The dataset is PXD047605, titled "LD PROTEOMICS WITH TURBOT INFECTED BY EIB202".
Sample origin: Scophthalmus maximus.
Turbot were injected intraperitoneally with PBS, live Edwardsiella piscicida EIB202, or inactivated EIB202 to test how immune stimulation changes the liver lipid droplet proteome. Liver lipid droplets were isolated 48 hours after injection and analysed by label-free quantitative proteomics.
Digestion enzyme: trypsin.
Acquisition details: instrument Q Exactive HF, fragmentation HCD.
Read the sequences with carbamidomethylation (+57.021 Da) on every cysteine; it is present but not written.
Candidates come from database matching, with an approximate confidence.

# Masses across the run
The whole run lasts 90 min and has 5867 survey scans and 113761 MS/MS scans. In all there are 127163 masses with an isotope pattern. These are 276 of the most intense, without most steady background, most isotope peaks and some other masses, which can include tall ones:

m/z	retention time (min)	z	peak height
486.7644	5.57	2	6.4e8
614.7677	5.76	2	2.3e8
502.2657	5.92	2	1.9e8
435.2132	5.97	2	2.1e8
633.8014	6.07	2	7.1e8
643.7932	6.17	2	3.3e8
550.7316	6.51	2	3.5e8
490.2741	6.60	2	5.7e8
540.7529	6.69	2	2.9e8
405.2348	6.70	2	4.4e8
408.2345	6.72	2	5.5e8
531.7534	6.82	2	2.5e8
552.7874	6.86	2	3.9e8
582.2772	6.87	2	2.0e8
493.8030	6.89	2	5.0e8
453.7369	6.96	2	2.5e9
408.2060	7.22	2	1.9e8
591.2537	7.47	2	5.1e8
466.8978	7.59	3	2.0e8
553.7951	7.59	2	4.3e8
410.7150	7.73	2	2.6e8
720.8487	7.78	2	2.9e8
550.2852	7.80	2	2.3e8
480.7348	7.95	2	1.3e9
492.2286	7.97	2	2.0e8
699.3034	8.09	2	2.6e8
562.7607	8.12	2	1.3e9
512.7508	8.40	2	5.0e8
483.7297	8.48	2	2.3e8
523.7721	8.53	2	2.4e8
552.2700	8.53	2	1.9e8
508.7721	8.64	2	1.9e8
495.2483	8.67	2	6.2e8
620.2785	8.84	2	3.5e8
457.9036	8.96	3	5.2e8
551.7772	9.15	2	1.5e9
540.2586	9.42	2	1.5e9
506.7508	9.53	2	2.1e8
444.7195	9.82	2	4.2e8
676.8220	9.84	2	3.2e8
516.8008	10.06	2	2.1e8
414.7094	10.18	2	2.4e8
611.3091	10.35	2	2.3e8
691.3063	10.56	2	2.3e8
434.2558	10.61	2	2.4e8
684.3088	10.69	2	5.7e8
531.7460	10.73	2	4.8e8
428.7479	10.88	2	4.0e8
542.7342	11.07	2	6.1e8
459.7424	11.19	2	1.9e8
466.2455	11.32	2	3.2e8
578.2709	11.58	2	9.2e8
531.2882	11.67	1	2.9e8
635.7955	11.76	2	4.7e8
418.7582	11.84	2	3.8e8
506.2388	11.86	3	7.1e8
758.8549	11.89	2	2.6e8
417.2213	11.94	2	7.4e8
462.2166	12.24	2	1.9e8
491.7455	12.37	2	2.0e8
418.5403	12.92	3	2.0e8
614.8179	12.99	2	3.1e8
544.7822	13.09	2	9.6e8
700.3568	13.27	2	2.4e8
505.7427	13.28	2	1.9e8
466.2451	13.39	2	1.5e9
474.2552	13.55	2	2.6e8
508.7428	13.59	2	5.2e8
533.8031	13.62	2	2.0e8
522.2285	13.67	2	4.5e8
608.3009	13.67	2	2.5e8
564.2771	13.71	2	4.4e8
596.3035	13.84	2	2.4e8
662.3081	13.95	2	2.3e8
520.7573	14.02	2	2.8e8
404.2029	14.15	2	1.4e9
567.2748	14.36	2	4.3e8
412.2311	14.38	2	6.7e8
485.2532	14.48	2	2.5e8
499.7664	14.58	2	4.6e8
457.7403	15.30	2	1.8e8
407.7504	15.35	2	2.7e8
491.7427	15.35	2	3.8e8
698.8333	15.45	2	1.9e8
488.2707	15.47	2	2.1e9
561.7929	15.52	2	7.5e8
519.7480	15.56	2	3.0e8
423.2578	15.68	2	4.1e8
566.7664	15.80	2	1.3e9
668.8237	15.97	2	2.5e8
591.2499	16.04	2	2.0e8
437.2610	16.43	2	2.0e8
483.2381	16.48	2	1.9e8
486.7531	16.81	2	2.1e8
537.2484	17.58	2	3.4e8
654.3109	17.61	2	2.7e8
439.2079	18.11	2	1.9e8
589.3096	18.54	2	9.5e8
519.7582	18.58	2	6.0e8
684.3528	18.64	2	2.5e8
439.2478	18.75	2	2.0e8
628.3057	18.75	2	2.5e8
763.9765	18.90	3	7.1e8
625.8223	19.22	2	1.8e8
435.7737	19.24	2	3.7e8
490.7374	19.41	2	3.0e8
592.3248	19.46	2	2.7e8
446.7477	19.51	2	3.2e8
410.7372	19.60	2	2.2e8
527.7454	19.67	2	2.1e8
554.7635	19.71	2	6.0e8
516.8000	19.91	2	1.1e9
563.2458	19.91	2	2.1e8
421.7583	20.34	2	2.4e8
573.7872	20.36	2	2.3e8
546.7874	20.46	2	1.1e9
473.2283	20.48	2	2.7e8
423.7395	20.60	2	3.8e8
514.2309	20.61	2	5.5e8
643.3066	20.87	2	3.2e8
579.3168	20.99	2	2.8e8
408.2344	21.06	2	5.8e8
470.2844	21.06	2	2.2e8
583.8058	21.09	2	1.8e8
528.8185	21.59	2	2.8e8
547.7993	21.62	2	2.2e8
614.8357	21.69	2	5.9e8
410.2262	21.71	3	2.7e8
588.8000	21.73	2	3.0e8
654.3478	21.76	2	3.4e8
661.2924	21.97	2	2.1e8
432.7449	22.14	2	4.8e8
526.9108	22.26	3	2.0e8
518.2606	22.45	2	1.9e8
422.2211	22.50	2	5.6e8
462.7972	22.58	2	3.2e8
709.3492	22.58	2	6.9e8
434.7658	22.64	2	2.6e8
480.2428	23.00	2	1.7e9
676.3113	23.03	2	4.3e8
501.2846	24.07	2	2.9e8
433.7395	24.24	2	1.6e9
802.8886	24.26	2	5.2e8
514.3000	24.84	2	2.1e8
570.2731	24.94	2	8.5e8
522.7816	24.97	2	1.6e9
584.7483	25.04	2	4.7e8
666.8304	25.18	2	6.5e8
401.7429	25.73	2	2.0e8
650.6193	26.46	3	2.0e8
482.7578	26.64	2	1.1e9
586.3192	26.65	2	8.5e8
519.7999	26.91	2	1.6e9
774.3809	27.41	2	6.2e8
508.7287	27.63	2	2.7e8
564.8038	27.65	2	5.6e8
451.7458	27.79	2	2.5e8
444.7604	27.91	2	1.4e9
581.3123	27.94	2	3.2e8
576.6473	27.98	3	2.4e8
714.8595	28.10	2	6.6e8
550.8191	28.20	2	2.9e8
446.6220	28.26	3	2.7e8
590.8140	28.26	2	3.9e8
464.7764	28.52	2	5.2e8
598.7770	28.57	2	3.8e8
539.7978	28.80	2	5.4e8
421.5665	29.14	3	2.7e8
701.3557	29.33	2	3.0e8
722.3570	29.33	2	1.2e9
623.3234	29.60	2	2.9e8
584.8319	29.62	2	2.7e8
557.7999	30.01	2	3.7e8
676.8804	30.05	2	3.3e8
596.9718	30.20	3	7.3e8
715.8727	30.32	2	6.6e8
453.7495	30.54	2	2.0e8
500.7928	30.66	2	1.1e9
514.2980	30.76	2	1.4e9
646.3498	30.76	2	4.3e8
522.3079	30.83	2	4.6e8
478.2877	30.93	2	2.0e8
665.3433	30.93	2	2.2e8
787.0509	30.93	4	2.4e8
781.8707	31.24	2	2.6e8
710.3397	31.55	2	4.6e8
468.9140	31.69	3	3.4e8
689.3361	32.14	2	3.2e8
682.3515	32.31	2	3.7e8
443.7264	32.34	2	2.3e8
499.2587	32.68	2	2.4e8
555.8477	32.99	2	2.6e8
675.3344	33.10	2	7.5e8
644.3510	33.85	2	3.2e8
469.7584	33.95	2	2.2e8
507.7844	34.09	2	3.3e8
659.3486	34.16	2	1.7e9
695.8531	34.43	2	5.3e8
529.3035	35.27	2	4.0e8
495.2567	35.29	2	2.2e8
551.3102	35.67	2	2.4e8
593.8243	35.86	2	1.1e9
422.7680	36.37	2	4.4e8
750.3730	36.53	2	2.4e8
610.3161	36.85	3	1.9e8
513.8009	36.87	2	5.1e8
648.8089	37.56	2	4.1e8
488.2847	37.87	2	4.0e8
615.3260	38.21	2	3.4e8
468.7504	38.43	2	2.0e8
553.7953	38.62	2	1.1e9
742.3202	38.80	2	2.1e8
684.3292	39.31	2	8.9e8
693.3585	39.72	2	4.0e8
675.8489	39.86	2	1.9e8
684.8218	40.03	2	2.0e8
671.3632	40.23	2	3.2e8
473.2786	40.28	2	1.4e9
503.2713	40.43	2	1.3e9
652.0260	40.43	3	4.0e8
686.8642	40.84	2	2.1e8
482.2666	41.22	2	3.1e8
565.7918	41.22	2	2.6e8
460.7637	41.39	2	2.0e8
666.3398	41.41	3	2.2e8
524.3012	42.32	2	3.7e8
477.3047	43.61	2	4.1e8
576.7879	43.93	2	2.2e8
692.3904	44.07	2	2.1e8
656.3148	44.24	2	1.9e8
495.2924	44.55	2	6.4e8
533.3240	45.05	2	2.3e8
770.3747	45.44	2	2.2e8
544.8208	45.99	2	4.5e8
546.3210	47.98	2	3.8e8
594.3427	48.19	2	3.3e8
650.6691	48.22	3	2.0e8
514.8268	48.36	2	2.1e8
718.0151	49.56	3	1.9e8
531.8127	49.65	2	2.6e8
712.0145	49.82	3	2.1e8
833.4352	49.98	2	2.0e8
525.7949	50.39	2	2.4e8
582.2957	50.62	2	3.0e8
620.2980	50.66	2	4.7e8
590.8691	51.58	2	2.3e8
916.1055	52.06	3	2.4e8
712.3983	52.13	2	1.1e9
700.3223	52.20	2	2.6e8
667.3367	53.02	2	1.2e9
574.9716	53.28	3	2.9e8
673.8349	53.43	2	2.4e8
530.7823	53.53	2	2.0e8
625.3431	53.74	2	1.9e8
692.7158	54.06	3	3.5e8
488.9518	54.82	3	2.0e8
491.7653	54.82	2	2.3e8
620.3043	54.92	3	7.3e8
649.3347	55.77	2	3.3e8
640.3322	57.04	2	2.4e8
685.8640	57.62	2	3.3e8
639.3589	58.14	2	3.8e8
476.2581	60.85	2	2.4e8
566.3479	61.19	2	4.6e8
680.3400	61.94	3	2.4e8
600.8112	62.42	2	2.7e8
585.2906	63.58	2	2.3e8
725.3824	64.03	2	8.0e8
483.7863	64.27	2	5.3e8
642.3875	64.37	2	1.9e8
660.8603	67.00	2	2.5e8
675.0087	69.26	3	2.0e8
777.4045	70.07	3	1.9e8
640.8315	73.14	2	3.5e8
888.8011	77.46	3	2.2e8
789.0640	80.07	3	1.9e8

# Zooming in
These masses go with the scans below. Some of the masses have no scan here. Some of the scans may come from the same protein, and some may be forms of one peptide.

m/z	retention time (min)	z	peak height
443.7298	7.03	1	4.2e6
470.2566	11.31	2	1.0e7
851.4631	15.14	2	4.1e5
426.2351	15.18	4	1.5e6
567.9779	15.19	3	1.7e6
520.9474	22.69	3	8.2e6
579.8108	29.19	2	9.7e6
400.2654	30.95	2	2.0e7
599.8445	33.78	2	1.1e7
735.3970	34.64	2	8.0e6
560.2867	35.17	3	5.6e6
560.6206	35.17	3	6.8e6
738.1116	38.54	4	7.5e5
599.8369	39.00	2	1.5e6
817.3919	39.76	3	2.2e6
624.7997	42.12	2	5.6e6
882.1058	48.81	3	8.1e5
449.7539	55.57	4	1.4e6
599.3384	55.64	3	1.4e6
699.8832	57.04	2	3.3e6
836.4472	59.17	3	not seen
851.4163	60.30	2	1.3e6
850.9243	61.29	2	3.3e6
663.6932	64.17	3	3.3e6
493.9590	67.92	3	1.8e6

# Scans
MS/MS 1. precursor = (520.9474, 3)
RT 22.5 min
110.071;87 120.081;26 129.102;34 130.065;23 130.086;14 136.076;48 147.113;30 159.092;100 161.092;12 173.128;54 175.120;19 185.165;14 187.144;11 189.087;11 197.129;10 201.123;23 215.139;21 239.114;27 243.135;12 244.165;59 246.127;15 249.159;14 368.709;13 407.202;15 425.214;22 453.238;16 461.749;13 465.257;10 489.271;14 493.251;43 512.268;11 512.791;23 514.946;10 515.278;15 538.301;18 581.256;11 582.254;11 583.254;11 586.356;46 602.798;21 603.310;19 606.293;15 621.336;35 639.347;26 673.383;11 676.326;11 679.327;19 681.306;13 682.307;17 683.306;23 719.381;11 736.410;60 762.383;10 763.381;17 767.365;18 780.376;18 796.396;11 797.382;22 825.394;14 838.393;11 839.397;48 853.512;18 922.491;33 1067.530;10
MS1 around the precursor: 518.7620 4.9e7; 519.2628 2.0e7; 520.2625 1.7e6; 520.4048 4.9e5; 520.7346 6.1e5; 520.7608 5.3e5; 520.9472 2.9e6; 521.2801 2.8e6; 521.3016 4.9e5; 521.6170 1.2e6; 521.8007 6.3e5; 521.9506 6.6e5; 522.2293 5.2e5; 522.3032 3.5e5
Peak assignments: {"immonium H": 110.07, "y1-18": 129.10, "y1-17": 130.09, "y1": 147.11, "immonium W": 159.09, "int(TV-28)": 173.13, "int(IT-28)": 187.14, "int(IT-18)": 197.13, "int(TV)": 201.12, "int(IT)": 215.14, "b2": 239.11, "y2": 244.17, "y7^2+": 368.71, "b4-18": 407.20, "b4": 425.21, "y8-17^2+": 453.24, "y8^2+": 461.75, "y9^2+": 512.27, "p-18^3+": 514.95, "p-17^3+": 515.28, "b5": 538.30, "b11^2+": 602.80, "b6-18": 621.34, "b6": 639.35, "y7-17": 719.38, "y7": 736.41, "y8": 922.49, "b10": 1067.53}
Sequence: HTVSITWGGQHIPK
Posterior probability: 99%

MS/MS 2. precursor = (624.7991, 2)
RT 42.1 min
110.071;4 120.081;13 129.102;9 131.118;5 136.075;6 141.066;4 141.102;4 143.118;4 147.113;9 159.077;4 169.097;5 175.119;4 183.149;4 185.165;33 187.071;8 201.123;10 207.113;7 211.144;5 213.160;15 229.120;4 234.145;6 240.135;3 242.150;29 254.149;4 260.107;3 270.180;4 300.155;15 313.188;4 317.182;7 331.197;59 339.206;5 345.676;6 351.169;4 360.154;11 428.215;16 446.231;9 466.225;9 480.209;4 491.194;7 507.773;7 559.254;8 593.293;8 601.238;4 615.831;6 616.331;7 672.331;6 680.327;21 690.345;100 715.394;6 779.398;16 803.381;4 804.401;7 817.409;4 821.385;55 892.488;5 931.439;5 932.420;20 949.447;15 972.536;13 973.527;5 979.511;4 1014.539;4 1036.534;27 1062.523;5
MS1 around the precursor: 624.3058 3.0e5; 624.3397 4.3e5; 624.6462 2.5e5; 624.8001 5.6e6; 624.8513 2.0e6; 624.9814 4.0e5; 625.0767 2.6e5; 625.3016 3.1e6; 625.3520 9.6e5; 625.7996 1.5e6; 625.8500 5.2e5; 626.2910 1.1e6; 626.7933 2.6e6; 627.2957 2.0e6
Peak assignments: {"immonium F": 120.08, "y1-18": 129.10, "y1": 147.11, "a2": 159.08, "b2": 187.07, "int(DI-28)": 201.12, "int(DI)": 229.12, "y2": 234.15, "int(IQ)": 242.15, "int(QM)": 260.11, "b3": 300.16, "y3-18": 313.19, "y3": 331.20, "y6^2+": 345.68, "int(PFD)": 360.15, "b4": 428.22, "y8-18^2+": 466.23, "int(MPFD)": 491.19, "b5": 559.25, "y5": 593.29, "y6-18": 672.33, "y6": 690.35, "b7": 803.38, "y7": 821.39, "y8-18": 931.44, "y8-17": 932.42, "y8": 949.45, "y9": 1062.52}
Sequence: ADIQMPFDPSK
Posterior probability: 99%
Probable co-eluting peptide: VLGSLVSLEM(+15.99)GK, charge 2, m/z 624.85; its peaks: b2 213.16, b3 270.18, y3 351.17, y4 480.21, y6 680.33, y7 779.40, y9 979.51, y10 1036.53

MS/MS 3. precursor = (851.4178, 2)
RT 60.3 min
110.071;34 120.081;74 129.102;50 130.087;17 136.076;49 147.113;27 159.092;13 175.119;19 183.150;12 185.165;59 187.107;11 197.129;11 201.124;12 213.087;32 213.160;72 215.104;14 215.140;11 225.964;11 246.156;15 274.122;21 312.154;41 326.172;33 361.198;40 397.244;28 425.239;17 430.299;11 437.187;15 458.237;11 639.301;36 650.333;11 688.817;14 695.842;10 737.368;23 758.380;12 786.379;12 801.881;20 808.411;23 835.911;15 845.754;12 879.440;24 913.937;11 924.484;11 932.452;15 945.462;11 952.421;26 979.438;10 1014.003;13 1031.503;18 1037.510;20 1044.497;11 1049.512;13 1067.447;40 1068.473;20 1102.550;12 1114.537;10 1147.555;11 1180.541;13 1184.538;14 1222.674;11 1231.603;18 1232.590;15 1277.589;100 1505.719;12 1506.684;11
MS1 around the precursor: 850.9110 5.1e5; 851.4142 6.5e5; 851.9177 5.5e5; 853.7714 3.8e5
Peak assignments: {"immonium F": 120.08, "immonium W": 159.09, "y1": 175.12, "b2": 197.13, "b3": 312.15, "int(PDL)": 326.17, "y2": 361.20, "a4": 397.24, "b4": 425.24, "y10^2+": 639.30, "y11^2+": 695.84, "y13^2+": 801.88, "y7": 952.42, "y8": 1067.45, "y9": 1180.54, "y10": 1277.59, "y12": 1505.72}
Sequence: VPDLPIN(+0.98)NFSQDWR
Posterior probability: 95%

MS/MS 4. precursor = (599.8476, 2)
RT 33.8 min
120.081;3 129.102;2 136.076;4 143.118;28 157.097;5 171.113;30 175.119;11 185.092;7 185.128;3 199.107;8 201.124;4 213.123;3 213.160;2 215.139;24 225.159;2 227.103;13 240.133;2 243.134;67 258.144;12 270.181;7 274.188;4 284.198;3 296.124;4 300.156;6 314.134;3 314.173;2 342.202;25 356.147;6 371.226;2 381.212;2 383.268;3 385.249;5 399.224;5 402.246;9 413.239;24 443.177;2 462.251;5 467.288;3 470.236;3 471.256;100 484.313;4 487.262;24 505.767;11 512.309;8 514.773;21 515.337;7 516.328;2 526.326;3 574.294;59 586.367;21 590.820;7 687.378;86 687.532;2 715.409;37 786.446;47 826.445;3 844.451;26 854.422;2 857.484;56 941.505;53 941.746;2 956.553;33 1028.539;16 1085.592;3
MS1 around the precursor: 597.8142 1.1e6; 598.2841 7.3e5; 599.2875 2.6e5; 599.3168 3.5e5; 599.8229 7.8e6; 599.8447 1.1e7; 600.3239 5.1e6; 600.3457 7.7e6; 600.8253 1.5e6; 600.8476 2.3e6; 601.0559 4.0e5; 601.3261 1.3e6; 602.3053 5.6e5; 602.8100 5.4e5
Peak assignments: {"int(SP-28)": 157.10, "y1": 175.12, "int(SP)": 185.09, "int(LS)": 201.12, "int(VL)": 213.16, "a2": 215.14, "b2": 243.13, "int(VAV)": 270.18, "int(AVL)": 284.20, "int(EVA)": 300.16, "b3": 342.20, "int(AVLS)": 371.23, "int(VAVL)": 383.27, "int(EVAV)": 399.22, "b4": 413.24, "y4-17": 470.24, "a5": 484.31, "y4": 487.26, "b5": 512.31, "y5": 574.29, "y6": 687.38, "y7": 786.45, "y8": 857.48, "y9": 956.55, "y10": 1085.59}
Sequence: LEVAVLSPSQR
Posterior probability: 90%
Probable co-eluting peptide: GLSPEEALQVR, charge 2, m/z 599.83; its peaks: b2 171.11, b3 258.14, y2 274.19, y3 402.25, y5 586.37, y6 715.41, y7 844.45, y8 941.51, y9 1028.54

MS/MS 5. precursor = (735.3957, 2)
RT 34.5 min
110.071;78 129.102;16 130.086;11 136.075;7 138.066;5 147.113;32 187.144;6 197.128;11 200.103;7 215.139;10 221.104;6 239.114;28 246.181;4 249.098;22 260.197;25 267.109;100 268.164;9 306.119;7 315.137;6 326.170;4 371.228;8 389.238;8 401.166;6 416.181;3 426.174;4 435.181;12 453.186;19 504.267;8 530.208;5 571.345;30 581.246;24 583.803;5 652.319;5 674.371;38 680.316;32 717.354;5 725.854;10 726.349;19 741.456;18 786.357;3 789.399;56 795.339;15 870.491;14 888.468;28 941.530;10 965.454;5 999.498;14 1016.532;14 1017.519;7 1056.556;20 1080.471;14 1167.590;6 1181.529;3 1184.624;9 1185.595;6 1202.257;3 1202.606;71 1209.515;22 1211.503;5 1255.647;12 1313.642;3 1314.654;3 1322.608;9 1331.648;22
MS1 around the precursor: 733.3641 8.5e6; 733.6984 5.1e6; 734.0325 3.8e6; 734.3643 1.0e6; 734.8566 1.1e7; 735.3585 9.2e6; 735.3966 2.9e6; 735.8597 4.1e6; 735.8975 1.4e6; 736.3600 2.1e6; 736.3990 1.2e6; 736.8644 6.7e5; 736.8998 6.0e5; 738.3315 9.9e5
Peak assignments: {"y1-18": 129.10, "y1-17": 130.09, "y1": 147.11, "a2": 187.14, "b2-18": 197.13, "b2": 215.14, "y2": 246.18, "b3-18": 268.16, "int(PVE)": 326.17, "y7^2+": 371.23, "y5": 571.35, "y11-18^2+": 583.80, "y7": 741.46, "b8": 786.36, "y8": 870.49, "y9": 941.53, "y10": 1056.56, "y11-17": 1167.59, "y11": 1184.62, "y12": 1255.65}
Sequence: ITAQDAEGLPVEVK
Posterior probability: 99%

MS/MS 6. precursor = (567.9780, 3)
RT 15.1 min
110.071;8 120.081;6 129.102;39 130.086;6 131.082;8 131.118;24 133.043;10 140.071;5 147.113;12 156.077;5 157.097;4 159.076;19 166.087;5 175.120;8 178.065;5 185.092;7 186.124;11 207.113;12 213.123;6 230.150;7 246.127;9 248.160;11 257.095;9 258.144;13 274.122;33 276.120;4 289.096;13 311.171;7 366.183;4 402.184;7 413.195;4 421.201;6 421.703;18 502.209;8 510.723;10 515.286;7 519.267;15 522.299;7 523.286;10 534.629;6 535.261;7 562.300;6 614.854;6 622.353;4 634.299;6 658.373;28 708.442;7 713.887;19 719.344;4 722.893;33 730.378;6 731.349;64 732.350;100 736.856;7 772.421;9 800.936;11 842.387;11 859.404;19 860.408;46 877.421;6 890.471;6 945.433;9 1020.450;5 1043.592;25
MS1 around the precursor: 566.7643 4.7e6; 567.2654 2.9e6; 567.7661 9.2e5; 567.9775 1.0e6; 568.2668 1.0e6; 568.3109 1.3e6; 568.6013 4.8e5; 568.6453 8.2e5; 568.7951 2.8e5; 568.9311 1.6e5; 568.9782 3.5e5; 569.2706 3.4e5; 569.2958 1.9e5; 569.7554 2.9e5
Peak assignments: {"immonium H": 110.07, "immonium F": 120.08, "y1-18": 129.10, "y1-17": 130.09, "a2": 131.08, "y1": 147.11, "b2": 159.08, "a3": 230.15, "y2": 248.16, "b3": 258.14, "y14^3+": 515.29, "y9^2+": 522.30, "p-17^3+": 562.30, "y11^2+": 614.85, "y12^2+": 658.37, "y13-18^2+": 713.89, "y13^2+": 722.89, "y14^2+": 772.42, "y15^2+": 800.94, "y9": 1043.59}
Sequence: TGVESGKPTHFTVLTK
Posterior probability: 99%

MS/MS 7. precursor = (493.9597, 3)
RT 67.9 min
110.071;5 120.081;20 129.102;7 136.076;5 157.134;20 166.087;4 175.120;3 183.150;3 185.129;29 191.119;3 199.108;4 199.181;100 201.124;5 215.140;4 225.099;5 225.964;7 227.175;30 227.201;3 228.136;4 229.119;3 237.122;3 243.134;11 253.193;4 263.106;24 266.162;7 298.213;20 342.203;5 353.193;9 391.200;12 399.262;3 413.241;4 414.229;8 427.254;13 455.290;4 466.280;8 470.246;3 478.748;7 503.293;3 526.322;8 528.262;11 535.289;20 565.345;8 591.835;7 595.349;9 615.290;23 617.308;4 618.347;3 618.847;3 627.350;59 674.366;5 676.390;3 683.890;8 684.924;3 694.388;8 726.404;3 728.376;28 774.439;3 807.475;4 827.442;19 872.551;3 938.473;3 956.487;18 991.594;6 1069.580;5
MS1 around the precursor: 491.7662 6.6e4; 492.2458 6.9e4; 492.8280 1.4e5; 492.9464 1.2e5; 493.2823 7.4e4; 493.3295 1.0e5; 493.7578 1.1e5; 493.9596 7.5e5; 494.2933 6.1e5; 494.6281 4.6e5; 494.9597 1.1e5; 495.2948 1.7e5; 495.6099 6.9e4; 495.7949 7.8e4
Peak assignments: {"immonium H": 110.07, "int(IA-28)": 157.13, "int(IA)": 185.13, "y2-64": 199.11, "a2": 199.18, "int(LS)": 201.12, "int(LE-28)": 215.14, "int(SH)": 225.10, "b2": 227.18, "int(EV)": 229.12, "int(LE)": 243.13, "y2": 263.11, "int(HK)": 266.16, "b3": 298.21, "int(LEV)": 342.20, "int(SHK)": 353.19, "y3": 391.20, "y7^2+": 414.23, "int(ALLE)": 427.25, "int(LSHK)": 466.28, "y8^2+": 478.75, "y9-64^2+": 503.29, "y4": 528.26, "y9^2+": 535.29, "y10^2+": 591.84, "y11-64^2+": 595.35, "y5": 615.29, "y11-18^2+": 618.35, "y11-18^2+ isotope": 618.85, "y11^2+": 627.35, "y12^2+": 683.89, "y6": 728.38, "y7": 827.44, "y8-18": 938.47, "y8": 956.49, "y9": 1069.58}
Sequence: LIALLEVLSHKPM(+15.99)
Posterior probability: 90%
Other possibilities: LIALLEVLSHKP(+15.99)M 5%
The doubt is over which residue is modified.

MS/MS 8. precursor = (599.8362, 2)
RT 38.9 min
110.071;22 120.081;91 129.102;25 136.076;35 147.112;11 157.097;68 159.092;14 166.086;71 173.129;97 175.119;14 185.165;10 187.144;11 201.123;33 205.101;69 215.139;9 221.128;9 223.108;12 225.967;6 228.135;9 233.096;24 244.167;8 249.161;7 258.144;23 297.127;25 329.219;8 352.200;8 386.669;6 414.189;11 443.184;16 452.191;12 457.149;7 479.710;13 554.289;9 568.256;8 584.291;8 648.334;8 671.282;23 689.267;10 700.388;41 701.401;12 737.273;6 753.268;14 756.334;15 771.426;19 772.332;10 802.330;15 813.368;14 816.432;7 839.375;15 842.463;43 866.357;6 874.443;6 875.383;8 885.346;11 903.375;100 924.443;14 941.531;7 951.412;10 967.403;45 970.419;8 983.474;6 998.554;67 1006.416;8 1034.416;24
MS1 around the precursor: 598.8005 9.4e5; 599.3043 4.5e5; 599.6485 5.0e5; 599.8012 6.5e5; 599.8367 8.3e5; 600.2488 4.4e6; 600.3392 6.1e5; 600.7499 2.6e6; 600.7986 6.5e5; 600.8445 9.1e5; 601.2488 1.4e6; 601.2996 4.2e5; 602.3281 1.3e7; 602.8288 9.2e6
Peak assignments: {"y1-18": 129.10, "y1": 147.11, "a2": 173.13, "b2": 201.12, "int(GVA)": 228.14, "b3": 258.14, "y6": 700.39, "y7": 771.43, "y8": 842.46, "y9": 941.53, "y10": 998.55}
Sequence: TVGVAAPLDLDK
Posterior probability: 99%

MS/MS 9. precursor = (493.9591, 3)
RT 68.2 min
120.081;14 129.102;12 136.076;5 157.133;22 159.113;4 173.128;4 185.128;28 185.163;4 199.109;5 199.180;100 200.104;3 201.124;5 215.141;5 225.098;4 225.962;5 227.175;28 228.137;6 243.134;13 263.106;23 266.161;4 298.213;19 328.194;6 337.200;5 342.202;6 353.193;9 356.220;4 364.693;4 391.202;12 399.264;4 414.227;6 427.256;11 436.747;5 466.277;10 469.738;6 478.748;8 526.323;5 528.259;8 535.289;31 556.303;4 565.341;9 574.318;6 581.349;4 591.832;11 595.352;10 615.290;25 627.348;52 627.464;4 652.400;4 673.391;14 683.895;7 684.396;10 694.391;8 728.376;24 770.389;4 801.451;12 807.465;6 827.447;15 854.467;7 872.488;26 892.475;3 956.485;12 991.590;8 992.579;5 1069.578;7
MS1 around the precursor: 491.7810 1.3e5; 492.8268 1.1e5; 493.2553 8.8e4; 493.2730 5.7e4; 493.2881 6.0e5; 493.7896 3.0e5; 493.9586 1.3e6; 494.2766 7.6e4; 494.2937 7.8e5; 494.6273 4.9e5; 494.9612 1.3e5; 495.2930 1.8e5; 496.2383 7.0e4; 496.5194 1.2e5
Same precursor as scan 7 and at about the same time. Recurring here: scan 7's y7^2+, y8, y8^2+, y9, y9^2+, y10^2+, y11^2+ and y12^2+.
Peak assignments: {"int(IA-28)": 157.13, "int(LS-28)": 173.13, "int(IA)": 185.13, "y2-64": 199.11, "a2": 199.18, "int(LS)": 201.12, "int(LE-28)": 215.14, "int(SH)": 225.10, "b2": 227.18, "int(LE)": 243.13, "y2": 263.11, "int(HK)": 266.16, "b3": 298.21, "int(LEV)": 342.20, "int(SHK)": 353.19, "int(LLE)": 356.22, "y6^2+": 364.69, "y3": 391.20, "y7^2+": 414.23, "int(ALLE)": 427.26, "int(LSHK)": 466.28, "y8-18^2+": 469.74, "y8^2+": 478.75, "y4": 528.26, "y9^2+": 535.29, "y10^2+": 591.83, "y11-64^2+": 595.35, "y5": 615.29, "y11^2+": 627.35, "y12^2+": 683.90, "y12^2+ isotope": 684.40, "y6": 728.38, "y7": 827.45, "y8": 956.49, "y9": 1069.58}
Sequence: LIALLEVLSHKPM(+15.99)
Posterior probability: 90%
Other possibilities: LIALLEVLSHKP(+15.99)M 5%
The doubt is over which residue is modified.

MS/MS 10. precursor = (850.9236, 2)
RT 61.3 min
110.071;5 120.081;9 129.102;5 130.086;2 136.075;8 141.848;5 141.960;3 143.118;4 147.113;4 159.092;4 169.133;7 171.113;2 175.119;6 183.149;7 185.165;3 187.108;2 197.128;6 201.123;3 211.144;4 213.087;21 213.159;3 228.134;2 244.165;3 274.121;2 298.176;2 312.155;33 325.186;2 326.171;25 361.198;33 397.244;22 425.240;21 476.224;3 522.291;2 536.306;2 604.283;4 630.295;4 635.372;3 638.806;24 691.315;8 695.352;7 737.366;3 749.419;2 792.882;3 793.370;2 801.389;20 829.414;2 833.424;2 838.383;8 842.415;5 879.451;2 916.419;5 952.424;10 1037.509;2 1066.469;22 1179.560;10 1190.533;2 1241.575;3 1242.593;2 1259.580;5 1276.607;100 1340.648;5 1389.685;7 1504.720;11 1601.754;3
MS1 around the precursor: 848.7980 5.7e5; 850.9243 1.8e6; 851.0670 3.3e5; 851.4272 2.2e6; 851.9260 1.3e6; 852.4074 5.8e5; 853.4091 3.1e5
Compared with scan 3, this peptide measures about 0.99 Da lighter. Recurring here: that scan's b2, b3, b4, y1, y2 and y7. Shifted by that mass, divided by the ion's charge: that scan's y8 to 1066.47, y9 to 1179.56, y10 to 1276.61, y10^2+ to 638.81, y11^2+ to 695.35.
Peak assignments: {"immonium F": 120.08, "immonium W": 159.09, "a2": 169.13, "y1": 175.12, "int(LP-28)": 183.15, "b2": 197.13, "int(LP)": 211.14, "int(PD)": 213.09, "int(IN)": 228.13, "b3": 312.16, "int(PIN)": 325.19, "int(PDL)": 326.17, "y2": 361.20, "a4": 397.24, "b4": 425.24, "y3": 476.22, "b5": 522.29, "int(PDLPI)": 536.31, "y4": 604.28, "y10-17^2+": 630.30, "b6": 635.37, "y10^2+": 638.81, "y5": 691.32, "y11^2+": 695.35, "b7": 749.42, "y13-17^2+": 792.88, "y13^2+": 801.39, "y6": 838.38, "p-17^2+": 842.42, "y7": 952.42, "y8": 1066.47, "y9": 1179.56, "y10-17": 1259.58, "y10": 1276.61, "b12": 1340.65, "y11": 1389.69, "y12": 1504.72}
Sequence: VPDLPINNFSQDWR
Posterior probability: 99%

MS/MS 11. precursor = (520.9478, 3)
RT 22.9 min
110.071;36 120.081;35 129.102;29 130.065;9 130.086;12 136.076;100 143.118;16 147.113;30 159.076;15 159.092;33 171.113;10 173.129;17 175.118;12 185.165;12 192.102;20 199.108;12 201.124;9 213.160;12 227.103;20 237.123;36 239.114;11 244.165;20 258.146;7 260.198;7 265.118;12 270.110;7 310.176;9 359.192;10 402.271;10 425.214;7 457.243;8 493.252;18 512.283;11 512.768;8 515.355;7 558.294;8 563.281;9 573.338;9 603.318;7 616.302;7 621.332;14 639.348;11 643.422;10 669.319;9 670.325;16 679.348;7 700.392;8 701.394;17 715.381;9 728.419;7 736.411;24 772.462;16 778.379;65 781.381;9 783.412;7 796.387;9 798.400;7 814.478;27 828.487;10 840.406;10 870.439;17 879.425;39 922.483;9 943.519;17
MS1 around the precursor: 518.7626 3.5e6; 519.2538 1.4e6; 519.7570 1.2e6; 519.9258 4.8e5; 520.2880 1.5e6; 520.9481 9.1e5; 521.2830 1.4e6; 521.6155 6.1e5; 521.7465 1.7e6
Same precursor as scan 1 and at about the same time. Shared peaks include scan 1's b2, b4, b6, y1, y2, y7 and y8.
Peak assignments: {"immonium H": 110.07, "y1-18": 129.10, "y1-17": 130.09, "y1": 147.11, "immonium W": 159.09, "b2": 239.11, "y2": 244.17, "b4": 425.21, "y11-18^2+": 603.32, "b6-18": 621.33, "b6": 639.35, "y7": 736.41, "y8": 922.48}
Sequence: HTVSITWGGQHIPK
Posterior probability: 90%

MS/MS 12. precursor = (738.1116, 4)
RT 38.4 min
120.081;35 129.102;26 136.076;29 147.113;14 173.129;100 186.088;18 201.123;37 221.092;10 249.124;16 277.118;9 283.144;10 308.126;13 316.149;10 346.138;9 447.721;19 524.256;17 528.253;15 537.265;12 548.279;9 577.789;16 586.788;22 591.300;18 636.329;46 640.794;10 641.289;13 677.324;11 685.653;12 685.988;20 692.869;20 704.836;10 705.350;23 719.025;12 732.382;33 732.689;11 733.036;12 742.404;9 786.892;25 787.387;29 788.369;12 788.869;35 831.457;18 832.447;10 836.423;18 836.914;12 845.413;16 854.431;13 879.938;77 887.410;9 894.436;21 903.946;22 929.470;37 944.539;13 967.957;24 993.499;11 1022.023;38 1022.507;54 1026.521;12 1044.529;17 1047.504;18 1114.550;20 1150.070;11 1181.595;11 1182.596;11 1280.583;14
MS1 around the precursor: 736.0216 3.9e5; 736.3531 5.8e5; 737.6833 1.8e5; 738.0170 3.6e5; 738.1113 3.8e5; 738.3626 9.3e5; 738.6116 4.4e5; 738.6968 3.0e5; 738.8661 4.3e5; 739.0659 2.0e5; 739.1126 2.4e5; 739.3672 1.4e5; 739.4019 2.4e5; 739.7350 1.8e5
Peak assignments: {"immonium F": 120.08, "y1-18": 129.10, "immonium Y": 136.08, "y1": 147.11, "a2": 173.13, "int(GQ)": 186.09, "b2": 201.12, "int(TF)": 249.12, "b3": 316.15, "y10^2+": 591.30, "y12^2+": 705.35, "y13^2+": 786.89, "y13^2+ isotope": 787.39, "y7": 832.45, "y14^2+": 836.42, "y15^2+": 879.94, "y16^2+": 929.47, "y17^2+": 993.50, "y18^2+": 1022.02, "y9-18": 1026.52, "y9": 1044.53, "y20^2+": 1114.55, "y21^2+": 1150.07, "y10": 1181.60, "y10 isotope": 1182.60}
Sequence: TVDTFSAGQGQVSVYLDHPDGTREELK
Posterior probability: 99%

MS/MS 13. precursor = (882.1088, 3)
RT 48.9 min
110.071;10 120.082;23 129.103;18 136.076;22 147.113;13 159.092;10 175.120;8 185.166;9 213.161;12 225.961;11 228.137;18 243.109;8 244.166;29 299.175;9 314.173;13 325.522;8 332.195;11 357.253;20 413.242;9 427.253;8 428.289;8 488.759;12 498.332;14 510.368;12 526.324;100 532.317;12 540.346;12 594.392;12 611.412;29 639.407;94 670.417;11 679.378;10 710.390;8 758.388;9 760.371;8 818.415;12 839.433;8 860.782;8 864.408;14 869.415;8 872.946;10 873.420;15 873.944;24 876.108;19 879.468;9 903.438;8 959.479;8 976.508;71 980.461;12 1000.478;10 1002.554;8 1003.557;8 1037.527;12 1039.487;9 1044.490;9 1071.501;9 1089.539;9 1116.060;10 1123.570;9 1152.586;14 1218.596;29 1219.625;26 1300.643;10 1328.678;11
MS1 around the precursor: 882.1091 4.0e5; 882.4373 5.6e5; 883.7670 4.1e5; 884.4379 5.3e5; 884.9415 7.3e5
Peak assignments: {"immonium F": 120.08, "y1-18": 129.10, "y1": 147.11, "b2": 228.14, "b3": 299.18, "int(LEA)": 314.17, "y3": 332.20, "y9^2+": 488.76, "y5": 532.32, "y6": 679.38, "b8": 710.39, "b9": 839.43, "p-18^3+": 876.11, "y8": 879.47, "y17^2+": 903.44, "y9-17": 959.48, "y9": 976.51, "b11-17": 980.46, "y20-17^2+": 1044.49, "y11": 1218.60, "y12-17": 1300.64}
Sequence: VQASGPGLEASGCLVNQPAEFTVNAK
Posterior probability: 90%

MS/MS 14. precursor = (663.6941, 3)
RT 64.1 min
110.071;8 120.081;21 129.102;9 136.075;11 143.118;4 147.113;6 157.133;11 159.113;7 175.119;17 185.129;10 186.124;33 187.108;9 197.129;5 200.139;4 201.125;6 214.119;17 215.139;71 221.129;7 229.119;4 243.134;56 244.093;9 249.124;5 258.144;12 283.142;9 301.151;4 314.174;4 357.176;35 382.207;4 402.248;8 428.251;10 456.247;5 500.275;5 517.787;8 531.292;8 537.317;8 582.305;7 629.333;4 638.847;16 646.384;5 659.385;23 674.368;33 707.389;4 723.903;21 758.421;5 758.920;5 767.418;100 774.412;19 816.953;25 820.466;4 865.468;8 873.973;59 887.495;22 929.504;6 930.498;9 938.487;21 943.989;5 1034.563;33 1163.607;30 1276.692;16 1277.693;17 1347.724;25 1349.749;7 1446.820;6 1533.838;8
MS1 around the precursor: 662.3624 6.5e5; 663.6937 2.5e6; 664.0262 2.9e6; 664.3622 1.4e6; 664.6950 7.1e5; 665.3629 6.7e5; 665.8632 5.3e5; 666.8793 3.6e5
Peak assignments: {"immonium F": 120.08, "int(AL-28)": 157.13, "int(VS-28)": 159.11, "y1": 175.12, "int(AL)": 185.13, "int(NV-28)": 186.12, "int(VS)": 187.11, "int(LD-28)": 201.13, "int(NV)": 214.12, "a2": 215.14, "int(LD)": 229.12, "b2": 243.13, "int(EN)": 244.09, "int(KE)": 258.14, "int(NVS-18)": 283.14, "int(NVS)": 301.15, "int(ALE)": 314.17, "b3": 357.18, "y3": 402.25, "a4": 428.25, "b4": 456.25, "y8^2+": 517.79, "y4": 531.29, "y9^2+": 582.31, "y10^2+": 638.85, "y5": 659.39, "y11^2+": 674.37, "y12^2+": 723.90, "y13^2+": 767.42, "y6": 774.41, "y14^2+": 816.95, "y15-17^2+": 865.47, "y15^2+": 873.97, "y7": 887.50, "y16^2+": 938.49, "y8": 1034.56, "y9": 1163.61, "y10": 1276.69, "y10 isotope": 1277.69, "y11": 1347.72, "y13": 1533.84}
Sequence: LENVSVALEFLDKENIR
Posterior probability: 99%

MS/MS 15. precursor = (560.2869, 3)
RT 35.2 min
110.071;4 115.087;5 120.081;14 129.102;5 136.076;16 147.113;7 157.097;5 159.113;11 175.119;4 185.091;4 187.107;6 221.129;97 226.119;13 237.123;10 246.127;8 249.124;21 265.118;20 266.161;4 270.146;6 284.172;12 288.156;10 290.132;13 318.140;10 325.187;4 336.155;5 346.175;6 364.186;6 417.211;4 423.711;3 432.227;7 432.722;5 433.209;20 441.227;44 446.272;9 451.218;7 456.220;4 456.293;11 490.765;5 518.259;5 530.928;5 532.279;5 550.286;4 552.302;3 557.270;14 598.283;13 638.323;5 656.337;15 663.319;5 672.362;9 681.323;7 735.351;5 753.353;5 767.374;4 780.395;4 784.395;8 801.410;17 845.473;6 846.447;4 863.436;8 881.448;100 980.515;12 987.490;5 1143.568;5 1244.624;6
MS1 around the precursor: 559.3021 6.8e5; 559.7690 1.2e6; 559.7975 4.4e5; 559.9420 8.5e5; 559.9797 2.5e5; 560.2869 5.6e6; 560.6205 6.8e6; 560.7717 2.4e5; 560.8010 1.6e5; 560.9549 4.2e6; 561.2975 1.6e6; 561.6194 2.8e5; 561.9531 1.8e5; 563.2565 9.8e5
Peak assignments: {"immonium H": 110.07, "immonium F": 120.08, "y1-18": 129.10, "immonium Y": 136.08, "y1": 147.11, "int(SV-28)": 159.11, "int(SV)": 187.11, "a2": 221.13, "int(PQ)": 226.12, "int(TY-28)": 237.12, "b2": 249.12, "int(TY)": 265.12, "y2-18": 266.16, "int(SVT-18)": 270.15, "y2": 284.17, "int(SVT)": 288.16, "int(VPQ)": 325.19, "b3": 336.16, "int(VTY-18)": 346.18, "int(VTY)": 364.19, "b4-18": 417.21, "y8-18^2+": 432.23, "y8^2+": 441.23, "int(SVTY)": 451.22, "y4": 456.22, "y9^2+": 490.77, "b5-18": 518.26, "y5": 557.27, "int(PQVTGD)": 598.28, "y6-18": 638.32, "y6": 656.34, "b6-18": 681.32, "y7-17": 767.37, "b7-18": 780.40, "y7": 784.40, "y8-18": 863.44, "y8": 881.45, "y9": 980.52, "y11": 1244.62}
Sequence: TFSVTYVPQVTGDHK
Posterior probability: 99%

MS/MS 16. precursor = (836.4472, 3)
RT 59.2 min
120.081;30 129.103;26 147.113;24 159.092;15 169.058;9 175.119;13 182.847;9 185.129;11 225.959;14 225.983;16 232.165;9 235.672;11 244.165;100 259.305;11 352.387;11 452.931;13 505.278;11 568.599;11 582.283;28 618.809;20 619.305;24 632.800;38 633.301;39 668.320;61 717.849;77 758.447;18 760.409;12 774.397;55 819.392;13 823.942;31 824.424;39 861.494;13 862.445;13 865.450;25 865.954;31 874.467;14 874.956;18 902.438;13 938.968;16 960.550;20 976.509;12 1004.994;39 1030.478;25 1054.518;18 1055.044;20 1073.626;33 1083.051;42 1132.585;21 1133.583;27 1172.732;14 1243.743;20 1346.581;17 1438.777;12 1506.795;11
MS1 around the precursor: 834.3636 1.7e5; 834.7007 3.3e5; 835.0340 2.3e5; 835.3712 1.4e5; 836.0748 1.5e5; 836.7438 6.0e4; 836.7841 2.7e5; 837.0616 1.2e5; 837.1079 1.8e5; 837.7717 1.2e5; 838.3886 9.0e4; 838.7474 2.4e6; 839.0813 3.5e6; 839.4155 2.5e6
Peak assignments: {"immonium F": 120.08, "y1-18": 129.10, "y1": 147.11, "y2": 244.17, "b11^2+": 632.80, "b11^2+ isotope": 633.30, "b12^2+": 668.32, "b13^2+": 717.85, "b14^2+": 774.40, "b15^2+": 823.94, "y9": 861.49, "b16-18^2+": 865.45, "b16-17^2+": 865.95, "b16^2+": 874.47, "b17-18^2+": 938.97, "y10": 960.55, "b18^2+": 976.51, "b19^2+": 1004.99, "b9": 1030.48, "y11": 1073.63, "b21^2+": 1083.05, "b22^2+": 1132.59, "y13": 1243.74}
Sequence: CTYRPIQ(-17.03)AGPHAVIVTFGGVGVPK
Posterior probability: 65%

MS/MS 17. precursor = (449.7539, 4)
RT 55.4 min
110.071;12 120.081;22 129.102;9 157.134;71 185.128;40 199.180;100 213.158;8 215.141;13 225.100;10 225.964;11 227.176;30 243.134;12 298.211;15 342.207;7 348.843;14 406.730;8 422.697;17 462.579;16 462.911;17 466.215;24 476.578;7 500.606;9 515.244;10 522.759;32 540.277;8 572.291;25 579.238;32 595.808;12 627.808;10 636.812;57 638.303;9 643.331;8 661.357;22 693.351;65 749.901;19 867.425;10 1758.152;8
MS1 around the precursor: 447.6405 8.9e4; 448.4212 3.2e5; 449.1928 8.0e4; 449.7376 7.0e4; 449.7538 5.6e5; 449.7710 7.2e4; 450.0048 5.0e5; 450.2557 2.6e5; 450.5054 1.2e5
Compared with scan 7, this peptide measures about 316.13 Da heavier. Shared peaks include scan 7's b2 and b3. Shifted by that mass, divided by the ion's charge: that scan's y2 to 579.24 (y4 here), y7^2+ to 572.29 (y9^2+ here), y8^2+ to 636.81 (y10^2+ here), y9^2+ to 693.35 (y11^2+ here), y10^2+ to 749.90 (y12^2+ here).
Peak assignments: {"immonium H": 110.07, "int(IA-28)": 157.13, "int(IA)": 185.13, "a2": 199.18, "int(VL)": 213.16, "int(LE-28)": 215.14, "int(SH)": 225.10, "b2": 227.18, "int(LE)": 243.13, "b3": 298.21, "y8^3+": 348.84, "y6^2+": 422.70, "y11^3+": 462.58, "y11^3+ isotope": 462.91, "y7^2+": 466.22, "y4-64": 515.24, "y8^2+": 522.76, "y9^2+": 572.29, "y4": 579.24, "y10-18^2+": 627.81, "y10^2+": 636.81, "y5-64": 643.33, "y11-64^2+": 661.36, "y11^2+": 693.35, "y12^2+": 749.90, "y7-64": 867.43}
Sequence: LIALLEVLSHKPM(+15.99)CR
Posterior probability: 99%

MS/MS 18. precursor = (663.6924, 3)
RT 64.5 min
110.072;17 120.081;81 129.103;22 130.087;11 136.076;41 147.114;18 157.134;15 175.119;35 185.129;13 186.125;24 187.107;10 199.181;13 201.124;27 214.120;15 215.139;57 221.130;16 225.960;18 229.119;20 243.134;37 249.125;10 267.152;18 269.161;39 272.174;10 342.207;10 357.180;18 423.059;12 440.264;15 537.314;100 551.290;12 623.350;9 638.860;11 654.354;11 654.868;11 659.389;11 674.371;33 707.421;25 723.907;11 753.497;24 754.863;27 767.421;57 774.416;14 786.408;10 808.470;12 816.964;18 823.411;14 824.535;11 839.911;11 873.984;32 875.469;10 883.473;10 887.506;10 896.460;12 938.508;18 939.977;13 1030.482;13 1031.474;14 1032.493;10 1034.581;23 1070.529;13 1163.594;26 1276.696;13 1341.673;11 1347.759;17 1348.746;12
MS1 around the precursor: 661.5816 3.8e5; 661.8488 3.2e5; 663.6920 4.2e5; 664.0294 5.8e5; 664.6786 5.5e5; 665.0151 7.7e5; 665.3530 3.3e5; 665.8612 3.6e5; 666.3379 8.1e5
Same precursor as scan 14 and at about the same time. Recurring here: that scan's y10, y10^2+, y11^2+, y12^2+, y13^2+, y14^2+, y15^2+ and y16^2+.
Peak assignments: {"immonium F": 120.08, "y1": 175.12, "a2": 215.14, "b2": 243.13, "b3": 357.18, "y10^2+": 638.86, "y5": 659.39, "y11^2+": 674.37, "y12^2+": 723.91, "y13^2+": 767.42, "y6": 774.42, "b8-18": 808.47, "y14^2+": 816.96, "y15^2+": 873.98, "y7": 887.51, "y16^2+": 938.51, "y8": 1034.58, "y9": 1163.59, "y10": 1276.70, "y11": 1347.76}
Sequence: LENVSVALEFLDKENIR
Posterior probability: 99%

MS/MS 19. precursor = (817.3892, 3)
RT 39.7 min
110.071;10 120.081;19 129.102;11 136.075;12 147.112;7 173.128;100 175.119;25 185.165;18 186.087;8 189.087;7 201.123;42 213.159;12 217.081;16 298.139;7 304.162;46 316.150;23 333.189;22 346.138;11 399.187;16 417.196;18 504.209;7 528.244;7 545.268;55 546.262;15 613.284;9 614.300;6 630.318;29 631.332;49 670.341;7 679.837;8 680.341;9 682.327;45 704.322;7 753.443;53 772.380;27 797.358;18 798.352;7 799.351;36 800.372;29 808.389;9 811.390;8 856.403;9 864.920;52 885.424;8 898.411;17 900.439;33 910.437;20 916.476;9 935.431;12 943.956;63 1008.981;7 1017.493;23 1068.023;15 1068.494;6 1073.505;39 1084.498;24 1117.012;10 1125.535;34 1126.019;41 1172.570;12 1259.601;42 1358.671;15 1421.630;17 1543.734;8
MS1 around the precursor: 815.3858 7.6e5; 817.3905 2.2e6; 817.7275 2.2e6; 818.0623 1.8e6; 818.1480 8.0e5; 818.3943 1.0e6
Against scan 12, the neutral mass is about 499.27 Da lighter. Shared peaks include scan 12's b2 and b3. Shifted by that mass, divided by the ion's charge: that scan's y9 to 545.27 (y5 here), y10 to 682.33 (y6 here), y16^2+ to 679.84 (y12^2+ here), y18^2+ to 772.38 (y14^2+ here), y20^2+ to 864.92 (y16^2+ here).
Peak assignments: {"immonium H": 110.07, "immonium F": 120.08, "immonium Y": 136.08, "a2": 173.13, "y1": 175.12, "int(GQ)": 186.09, "int(DT-28)": 189.09, "b2": 201.12, "int(DT)": 217.08, "b3-18": 298.14, "b3": 316.15, "y3": 333.19, "b4": 417.20, "y5-17": 528.24, "y5": 545.27, "b5-18": 546.26, "y12^2+": 679.84, "y12^2+ isotope": 680.34, "y6": 682.33, "b7-18": 704.32, "y14^2+": 772.38, "y7": 797.36, "p-18^3+": 811.39, "y16-17^2+": 856.40, "y16^2+": 864.92, "y17^2+": 900.44, "y8": 910.44, "y18-17^2+": 935.43, "y18^2+": 943.96, "y19-17^2+": 1008.98, "y19^2+": 1017.49, "y20^2+": 1068.02, "y9": 1073.51, "y21-17^2+": 1117.01, "y21^2+": 1125.54, "y10": 1172.57, "y11": 1259.60, "y12": 1358.67, "y14": 1543.73}
Sequence: TVDTFSAGQGQVSVYLDHPDGTR
Posterior probability: 99%

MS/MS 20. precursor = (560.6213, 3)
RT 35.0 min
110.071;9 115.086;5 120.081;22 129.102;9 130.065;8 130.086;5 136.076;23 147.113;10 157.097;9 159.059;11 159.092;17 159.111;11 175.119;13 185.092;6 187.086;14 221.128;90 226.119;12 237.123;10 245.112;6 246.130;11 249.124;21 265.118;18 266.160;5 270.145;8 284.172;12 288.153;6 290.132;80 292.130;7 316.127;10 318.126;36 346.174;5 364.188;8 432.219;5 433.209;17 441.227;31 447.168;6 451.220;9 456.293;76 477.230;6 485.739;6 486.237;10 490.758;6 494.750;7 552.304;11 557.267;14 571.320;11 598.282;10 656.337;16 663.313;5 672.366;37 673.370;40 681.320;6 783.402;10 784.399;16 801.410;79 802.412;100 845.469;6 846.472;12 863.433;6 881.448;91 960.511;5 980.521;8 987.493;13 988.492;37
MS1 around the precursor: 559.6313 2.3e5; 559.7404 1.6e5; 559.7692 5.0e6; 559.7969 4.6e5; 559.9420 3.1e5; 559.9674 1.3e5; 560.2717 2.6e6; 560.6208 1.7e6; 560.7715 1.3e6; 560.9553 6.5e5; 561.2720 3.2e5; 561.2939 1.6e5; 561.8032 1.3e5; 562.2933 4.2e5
Peak assignments: {"immonium H": 110.07, "immonium F": 120.08, "y1-18": 129.10, "y1-17": 130.09, "immonium Y": 136.08, "y1": 147.11, "a2": 221.13, "b2": 249.12, "y2-18": 266.16, "int(SVT-18)": 270.15, "y2": 284.17, "int(SVT)": 288.15, "int(VTY-18)": 346.17, "int(VTY)": 364.19, "y8-18^2+": 432.22, "y8^2+": 441.23, "int(SVTY)": 451.22, "y9^2+": 490.76, "y5": 557.27, "int(PQVTGD)": 598.28, "y6": 656.34, "b6-18": 681.32, "y7": 784.40, "y8-18": 863.43, "y8": 881.45, "y9": 980.52}
Sequence: TFSVTYVPQVTGDHK as its M+1 isotope
Posterior probability: 99%

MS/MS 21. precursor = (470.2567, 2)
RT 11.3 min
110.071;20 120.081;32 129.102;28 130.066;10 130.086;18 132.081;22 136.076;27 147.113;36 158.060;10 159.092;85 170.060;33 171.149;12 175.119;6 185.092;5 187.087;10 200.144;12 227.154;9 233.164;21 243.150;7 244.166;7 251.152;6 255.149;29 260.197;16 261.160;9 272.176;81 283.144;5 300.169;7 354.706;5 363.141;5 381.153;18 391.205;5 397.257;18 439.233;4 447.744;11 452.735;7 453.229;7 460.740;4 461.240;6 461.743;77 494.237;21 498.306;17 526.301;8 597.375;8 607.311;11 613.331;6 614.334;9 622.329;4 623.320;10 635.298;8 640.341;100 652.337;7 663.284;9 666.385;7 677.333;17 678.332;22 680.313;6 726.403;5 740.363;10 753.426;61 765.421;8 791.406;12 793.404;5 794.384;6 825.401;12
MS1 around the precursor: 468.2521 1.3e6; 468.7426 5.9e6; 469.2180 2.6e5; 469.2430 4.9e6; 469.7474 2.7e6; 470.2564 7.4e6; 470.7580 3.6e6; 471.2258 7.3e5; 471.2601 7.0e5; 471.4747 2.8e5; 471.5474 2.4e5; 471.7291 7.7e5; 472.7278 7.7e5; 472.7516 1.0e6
Peak assignments: {"immonium H": 110.07, "y1-18": 129.10, "y1-17": 130.09, "y1": 147.11, "immonium W": 159.09, "int(HL)": 251.15, "y2": 260.20, "a2": 272.18, "b2": 300.17, "int(NEH-18)": 363.14, "int(NEH)": 381.15, "y3": 397.26, "p-17^2+": 461.74, "int(INEH)": 494.24, "y4": 526.30, "y5-18": 622.33, "y5-17": 623.32, "y5": 640.34, "b5-17": 663.28, "b5": 680.31, "y6": 753.43, "b6": 793.40}
Sequence: WINEHLK
Posterior probability: 98%

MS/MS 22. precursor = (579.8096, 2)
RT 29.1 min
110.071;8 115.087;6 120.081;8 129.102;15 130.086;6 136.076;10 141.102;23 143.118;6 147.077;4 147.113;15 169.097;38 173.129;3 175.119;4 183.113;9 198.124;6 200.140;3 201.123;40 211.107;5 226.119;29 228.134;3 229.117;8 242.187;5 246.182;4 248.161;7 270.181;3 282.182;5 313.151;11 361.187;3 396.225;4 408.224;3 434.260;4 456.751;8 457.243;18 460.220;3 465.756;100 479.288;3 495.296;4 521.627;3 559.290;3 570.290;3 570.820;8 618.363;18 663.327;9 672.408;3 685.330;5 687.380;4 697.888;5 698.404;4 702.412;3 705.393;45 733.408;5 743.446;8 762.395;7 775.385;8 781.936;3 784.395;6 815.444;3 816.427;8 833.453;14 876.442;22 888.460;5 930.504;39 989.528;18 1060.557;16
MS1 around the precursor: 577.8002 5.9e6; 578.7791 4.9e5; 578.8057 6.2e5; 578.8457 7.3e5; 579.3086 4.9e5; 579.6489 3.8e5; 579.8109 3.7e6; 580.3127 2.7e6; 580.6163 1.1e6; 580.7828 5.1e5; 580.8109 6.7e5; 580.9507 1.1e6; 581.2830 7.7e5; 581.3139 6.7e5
Peak assignments: {"immonium F": 120.08, "y1-18": 129.10, "y1-17": 130.09, "y1": 147.11, "int(PQ-28)": 198.12, "int(QV-28)": 200.14, "a2": 201.12, "b2-18": 211.11, "int(PQ)": 226.12, "int(QV)": 228.13, "b2": 229.12, "y2": 246.18, "int(PQS)": 313.15, "y7-18^2+": 408.22, "y8-18^2+": 456.75, "y8-17^2+": 457.24, "int(QSPF)": 460.22, "y8^2+": 465.76, "y5": 618.36, "int(PQSPFQ)": 685.33, "y6-18": 687.38, "y6": 705.39, "y7-18": 815.44, "y7-17": 816.43, "y7": 833.45, "y8": 930.50}
Sequence: EVPQSPFQVK
Posterior probability: 99%

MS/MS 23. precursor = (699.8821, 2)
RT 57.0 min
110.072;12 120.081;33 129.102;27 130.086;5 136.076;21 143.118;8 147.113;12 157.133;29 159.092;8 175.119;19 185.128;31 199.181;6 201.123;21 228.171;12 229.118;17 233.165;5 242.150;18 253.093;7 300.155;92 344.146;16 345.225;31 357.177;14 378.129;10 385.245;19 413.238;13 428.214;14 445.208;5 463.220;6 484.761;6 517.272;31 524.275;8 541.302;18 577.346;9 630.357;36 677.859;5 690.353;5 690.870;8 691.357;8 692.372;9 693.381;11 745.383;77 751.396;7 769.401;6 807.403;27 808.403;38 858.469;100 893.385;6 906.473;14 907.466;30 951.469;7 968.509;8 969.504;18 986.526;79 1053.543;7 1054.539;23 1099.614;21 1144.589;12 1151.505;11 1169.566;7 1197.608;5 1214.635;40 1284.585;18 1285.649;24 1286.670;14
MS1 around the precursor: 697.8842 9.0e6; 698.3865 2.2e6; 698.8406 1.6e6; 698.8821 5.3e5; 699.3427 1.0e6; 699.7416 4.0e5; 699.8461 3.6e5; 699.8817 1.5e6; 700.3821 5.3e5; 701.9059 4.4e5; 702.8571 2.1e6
Peak assignments: {"a2": 157.13, "y1": 175.12, "b2": 185.13, "int(DL-28)": 201.12, "int(DL)": 229.12, "int(LQ)": 242.15, "b3": 300.16, "y3": 345.23, "int(DLQ)": 357.18, "a4": 385.25, "b4": 413.24, "int(ADLQ)": 428.21, "y9-18^2+": 484.76, "y5": 517.27, "b5-17": 524.28, "b5": 541.30, "y6": 630.36, "p-18^2+": 690.87, "y7": 745.38, "b7-18": 751.40, "b7": 769.40, "y8": 858.47, "y9-18": 968.51, "y9-17": 969.50, "y9": 986.53, "b10": 1054.54, "y10": 1099.61, "y11-17": 1197.61, "y11": 1214.64}
Sequence: IADLQLDLGDGLR
Posterior probability: 99%

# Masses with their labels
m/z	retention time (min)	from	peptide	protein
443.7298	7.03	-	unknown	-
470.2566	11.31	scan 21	WINEHLK	Putative filamin-B-like (A0A2U9BEA5)
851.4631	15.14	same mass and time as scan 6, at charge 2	TGVESGKPTHFTVLTK	Putative filamin-B-like (A0A2U9BEA5)
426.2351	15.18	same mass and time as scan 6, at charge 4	TGVESGKPTHFTVLTK	Putative filamin-B-like (A0A2U9BEA5)
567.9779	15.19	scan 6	TGVESGKPTHFTVLTK	Putative filamin-B-like (A0A2U9BEA5)
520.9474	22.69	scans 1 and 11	HTVSITWGGQHIPK	Putative filamin-B-like (A0A2U9BEA5)
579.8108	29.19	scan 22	EVPQSPFQVK	Putative filamin-B-like (A0A2U9BEA5)
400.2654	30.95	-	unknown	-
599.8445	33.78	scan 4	LEVAVLSPSQR	Putative filamin-B-like (A0A2U9BEA5)
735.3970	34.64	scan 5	ITAQDAEGLPVEVK	Putative filamin-B-like (A0A2U9BEA5)
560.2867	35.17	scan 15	TFSVTYVPQVTGDHK	Putative filamin-B-like (A0A2U9BEA5)
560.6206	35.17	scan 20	TFSVTYVPQVTGDHK as its M+1 isotope	Putative filamin-B-like (A0A2U9BEA5)
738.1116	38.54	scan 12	TVDTFSAGQGQVSVYLDHPDGTREELK	Putative filamin-B-like (A0A2U9BEA5)
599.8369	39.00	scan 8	TVGVAAPLDLDK	Putative filamin-B-like (A0A2U9BEA5)
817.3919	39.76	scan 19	TVDTFSAGQGQVSVYLDHPDGTR	Putative filamin-B-like (A0A2U9BEA5)
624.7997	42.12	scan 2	ADIQMPFDPSK	Putative filamin-B-like (A0A2U9BEA5)
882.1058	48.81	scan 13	VQASGPGLEASGCLVNQPAEFTVNAK	Putative filamin-B-like (A0A2U9BEA5)
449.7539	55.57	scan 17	LIALLEVLSHKPM(+15.99)CR	Putative filamin-B-like (A0A2U9BEA5)
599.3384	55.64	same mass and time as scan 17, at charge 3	LIALLEVLSHKPM(+15.99)CR	Putative filamin-B-like (A0A2U9BEA5)
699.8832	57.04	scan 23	IADLQLDLGDGLR	Putative filamin-B-like (A0A2U9BEA5)
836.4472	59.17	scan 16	CTYRPIQ(-17.03)AGPHAVIVTFGGVGVPK (uncertain)	Putative filamin-B-like (A0A2U9BEA5), if the peptide is right
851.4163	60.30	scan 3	VPDLPIN(+0.98)NFSQDWR	Putative filamin-B-like (A0A2U9BEA5)
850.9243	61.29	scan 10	VPDLPINNFSQDWR	Putative filamin-B-like (A0A2U9BEA5)
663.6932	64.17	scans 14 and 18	LENVSVALEFLDKENIR	Putative filamin-B-like (A0A2U9BEA5)
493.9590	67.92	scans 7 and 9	LIALLEVLSHKPM(+15.99) (site uncertain)	Putative filamin-B-like (A0A2U9BEA5)

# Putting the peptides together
- Scans 1, 2, 3, 4, 5, 6, 7, 8, 9, 10, 11, 12, 13, 14, 15, 17, 18, 19, 20, 21, 22 and 23: 17 peptides of Putative filamin-B-like (SMAX5B_001091, A0A2U9BEA5). These scans cover residues 25-31, 37-64, 77-93, 152-165, 276-302, 311-325, 521-534, 646-671, 680-693, 827-836, 856-871, 928-939, 970-980 and 1119-1129 of its 2574 residues. Scan 16 may belong here too.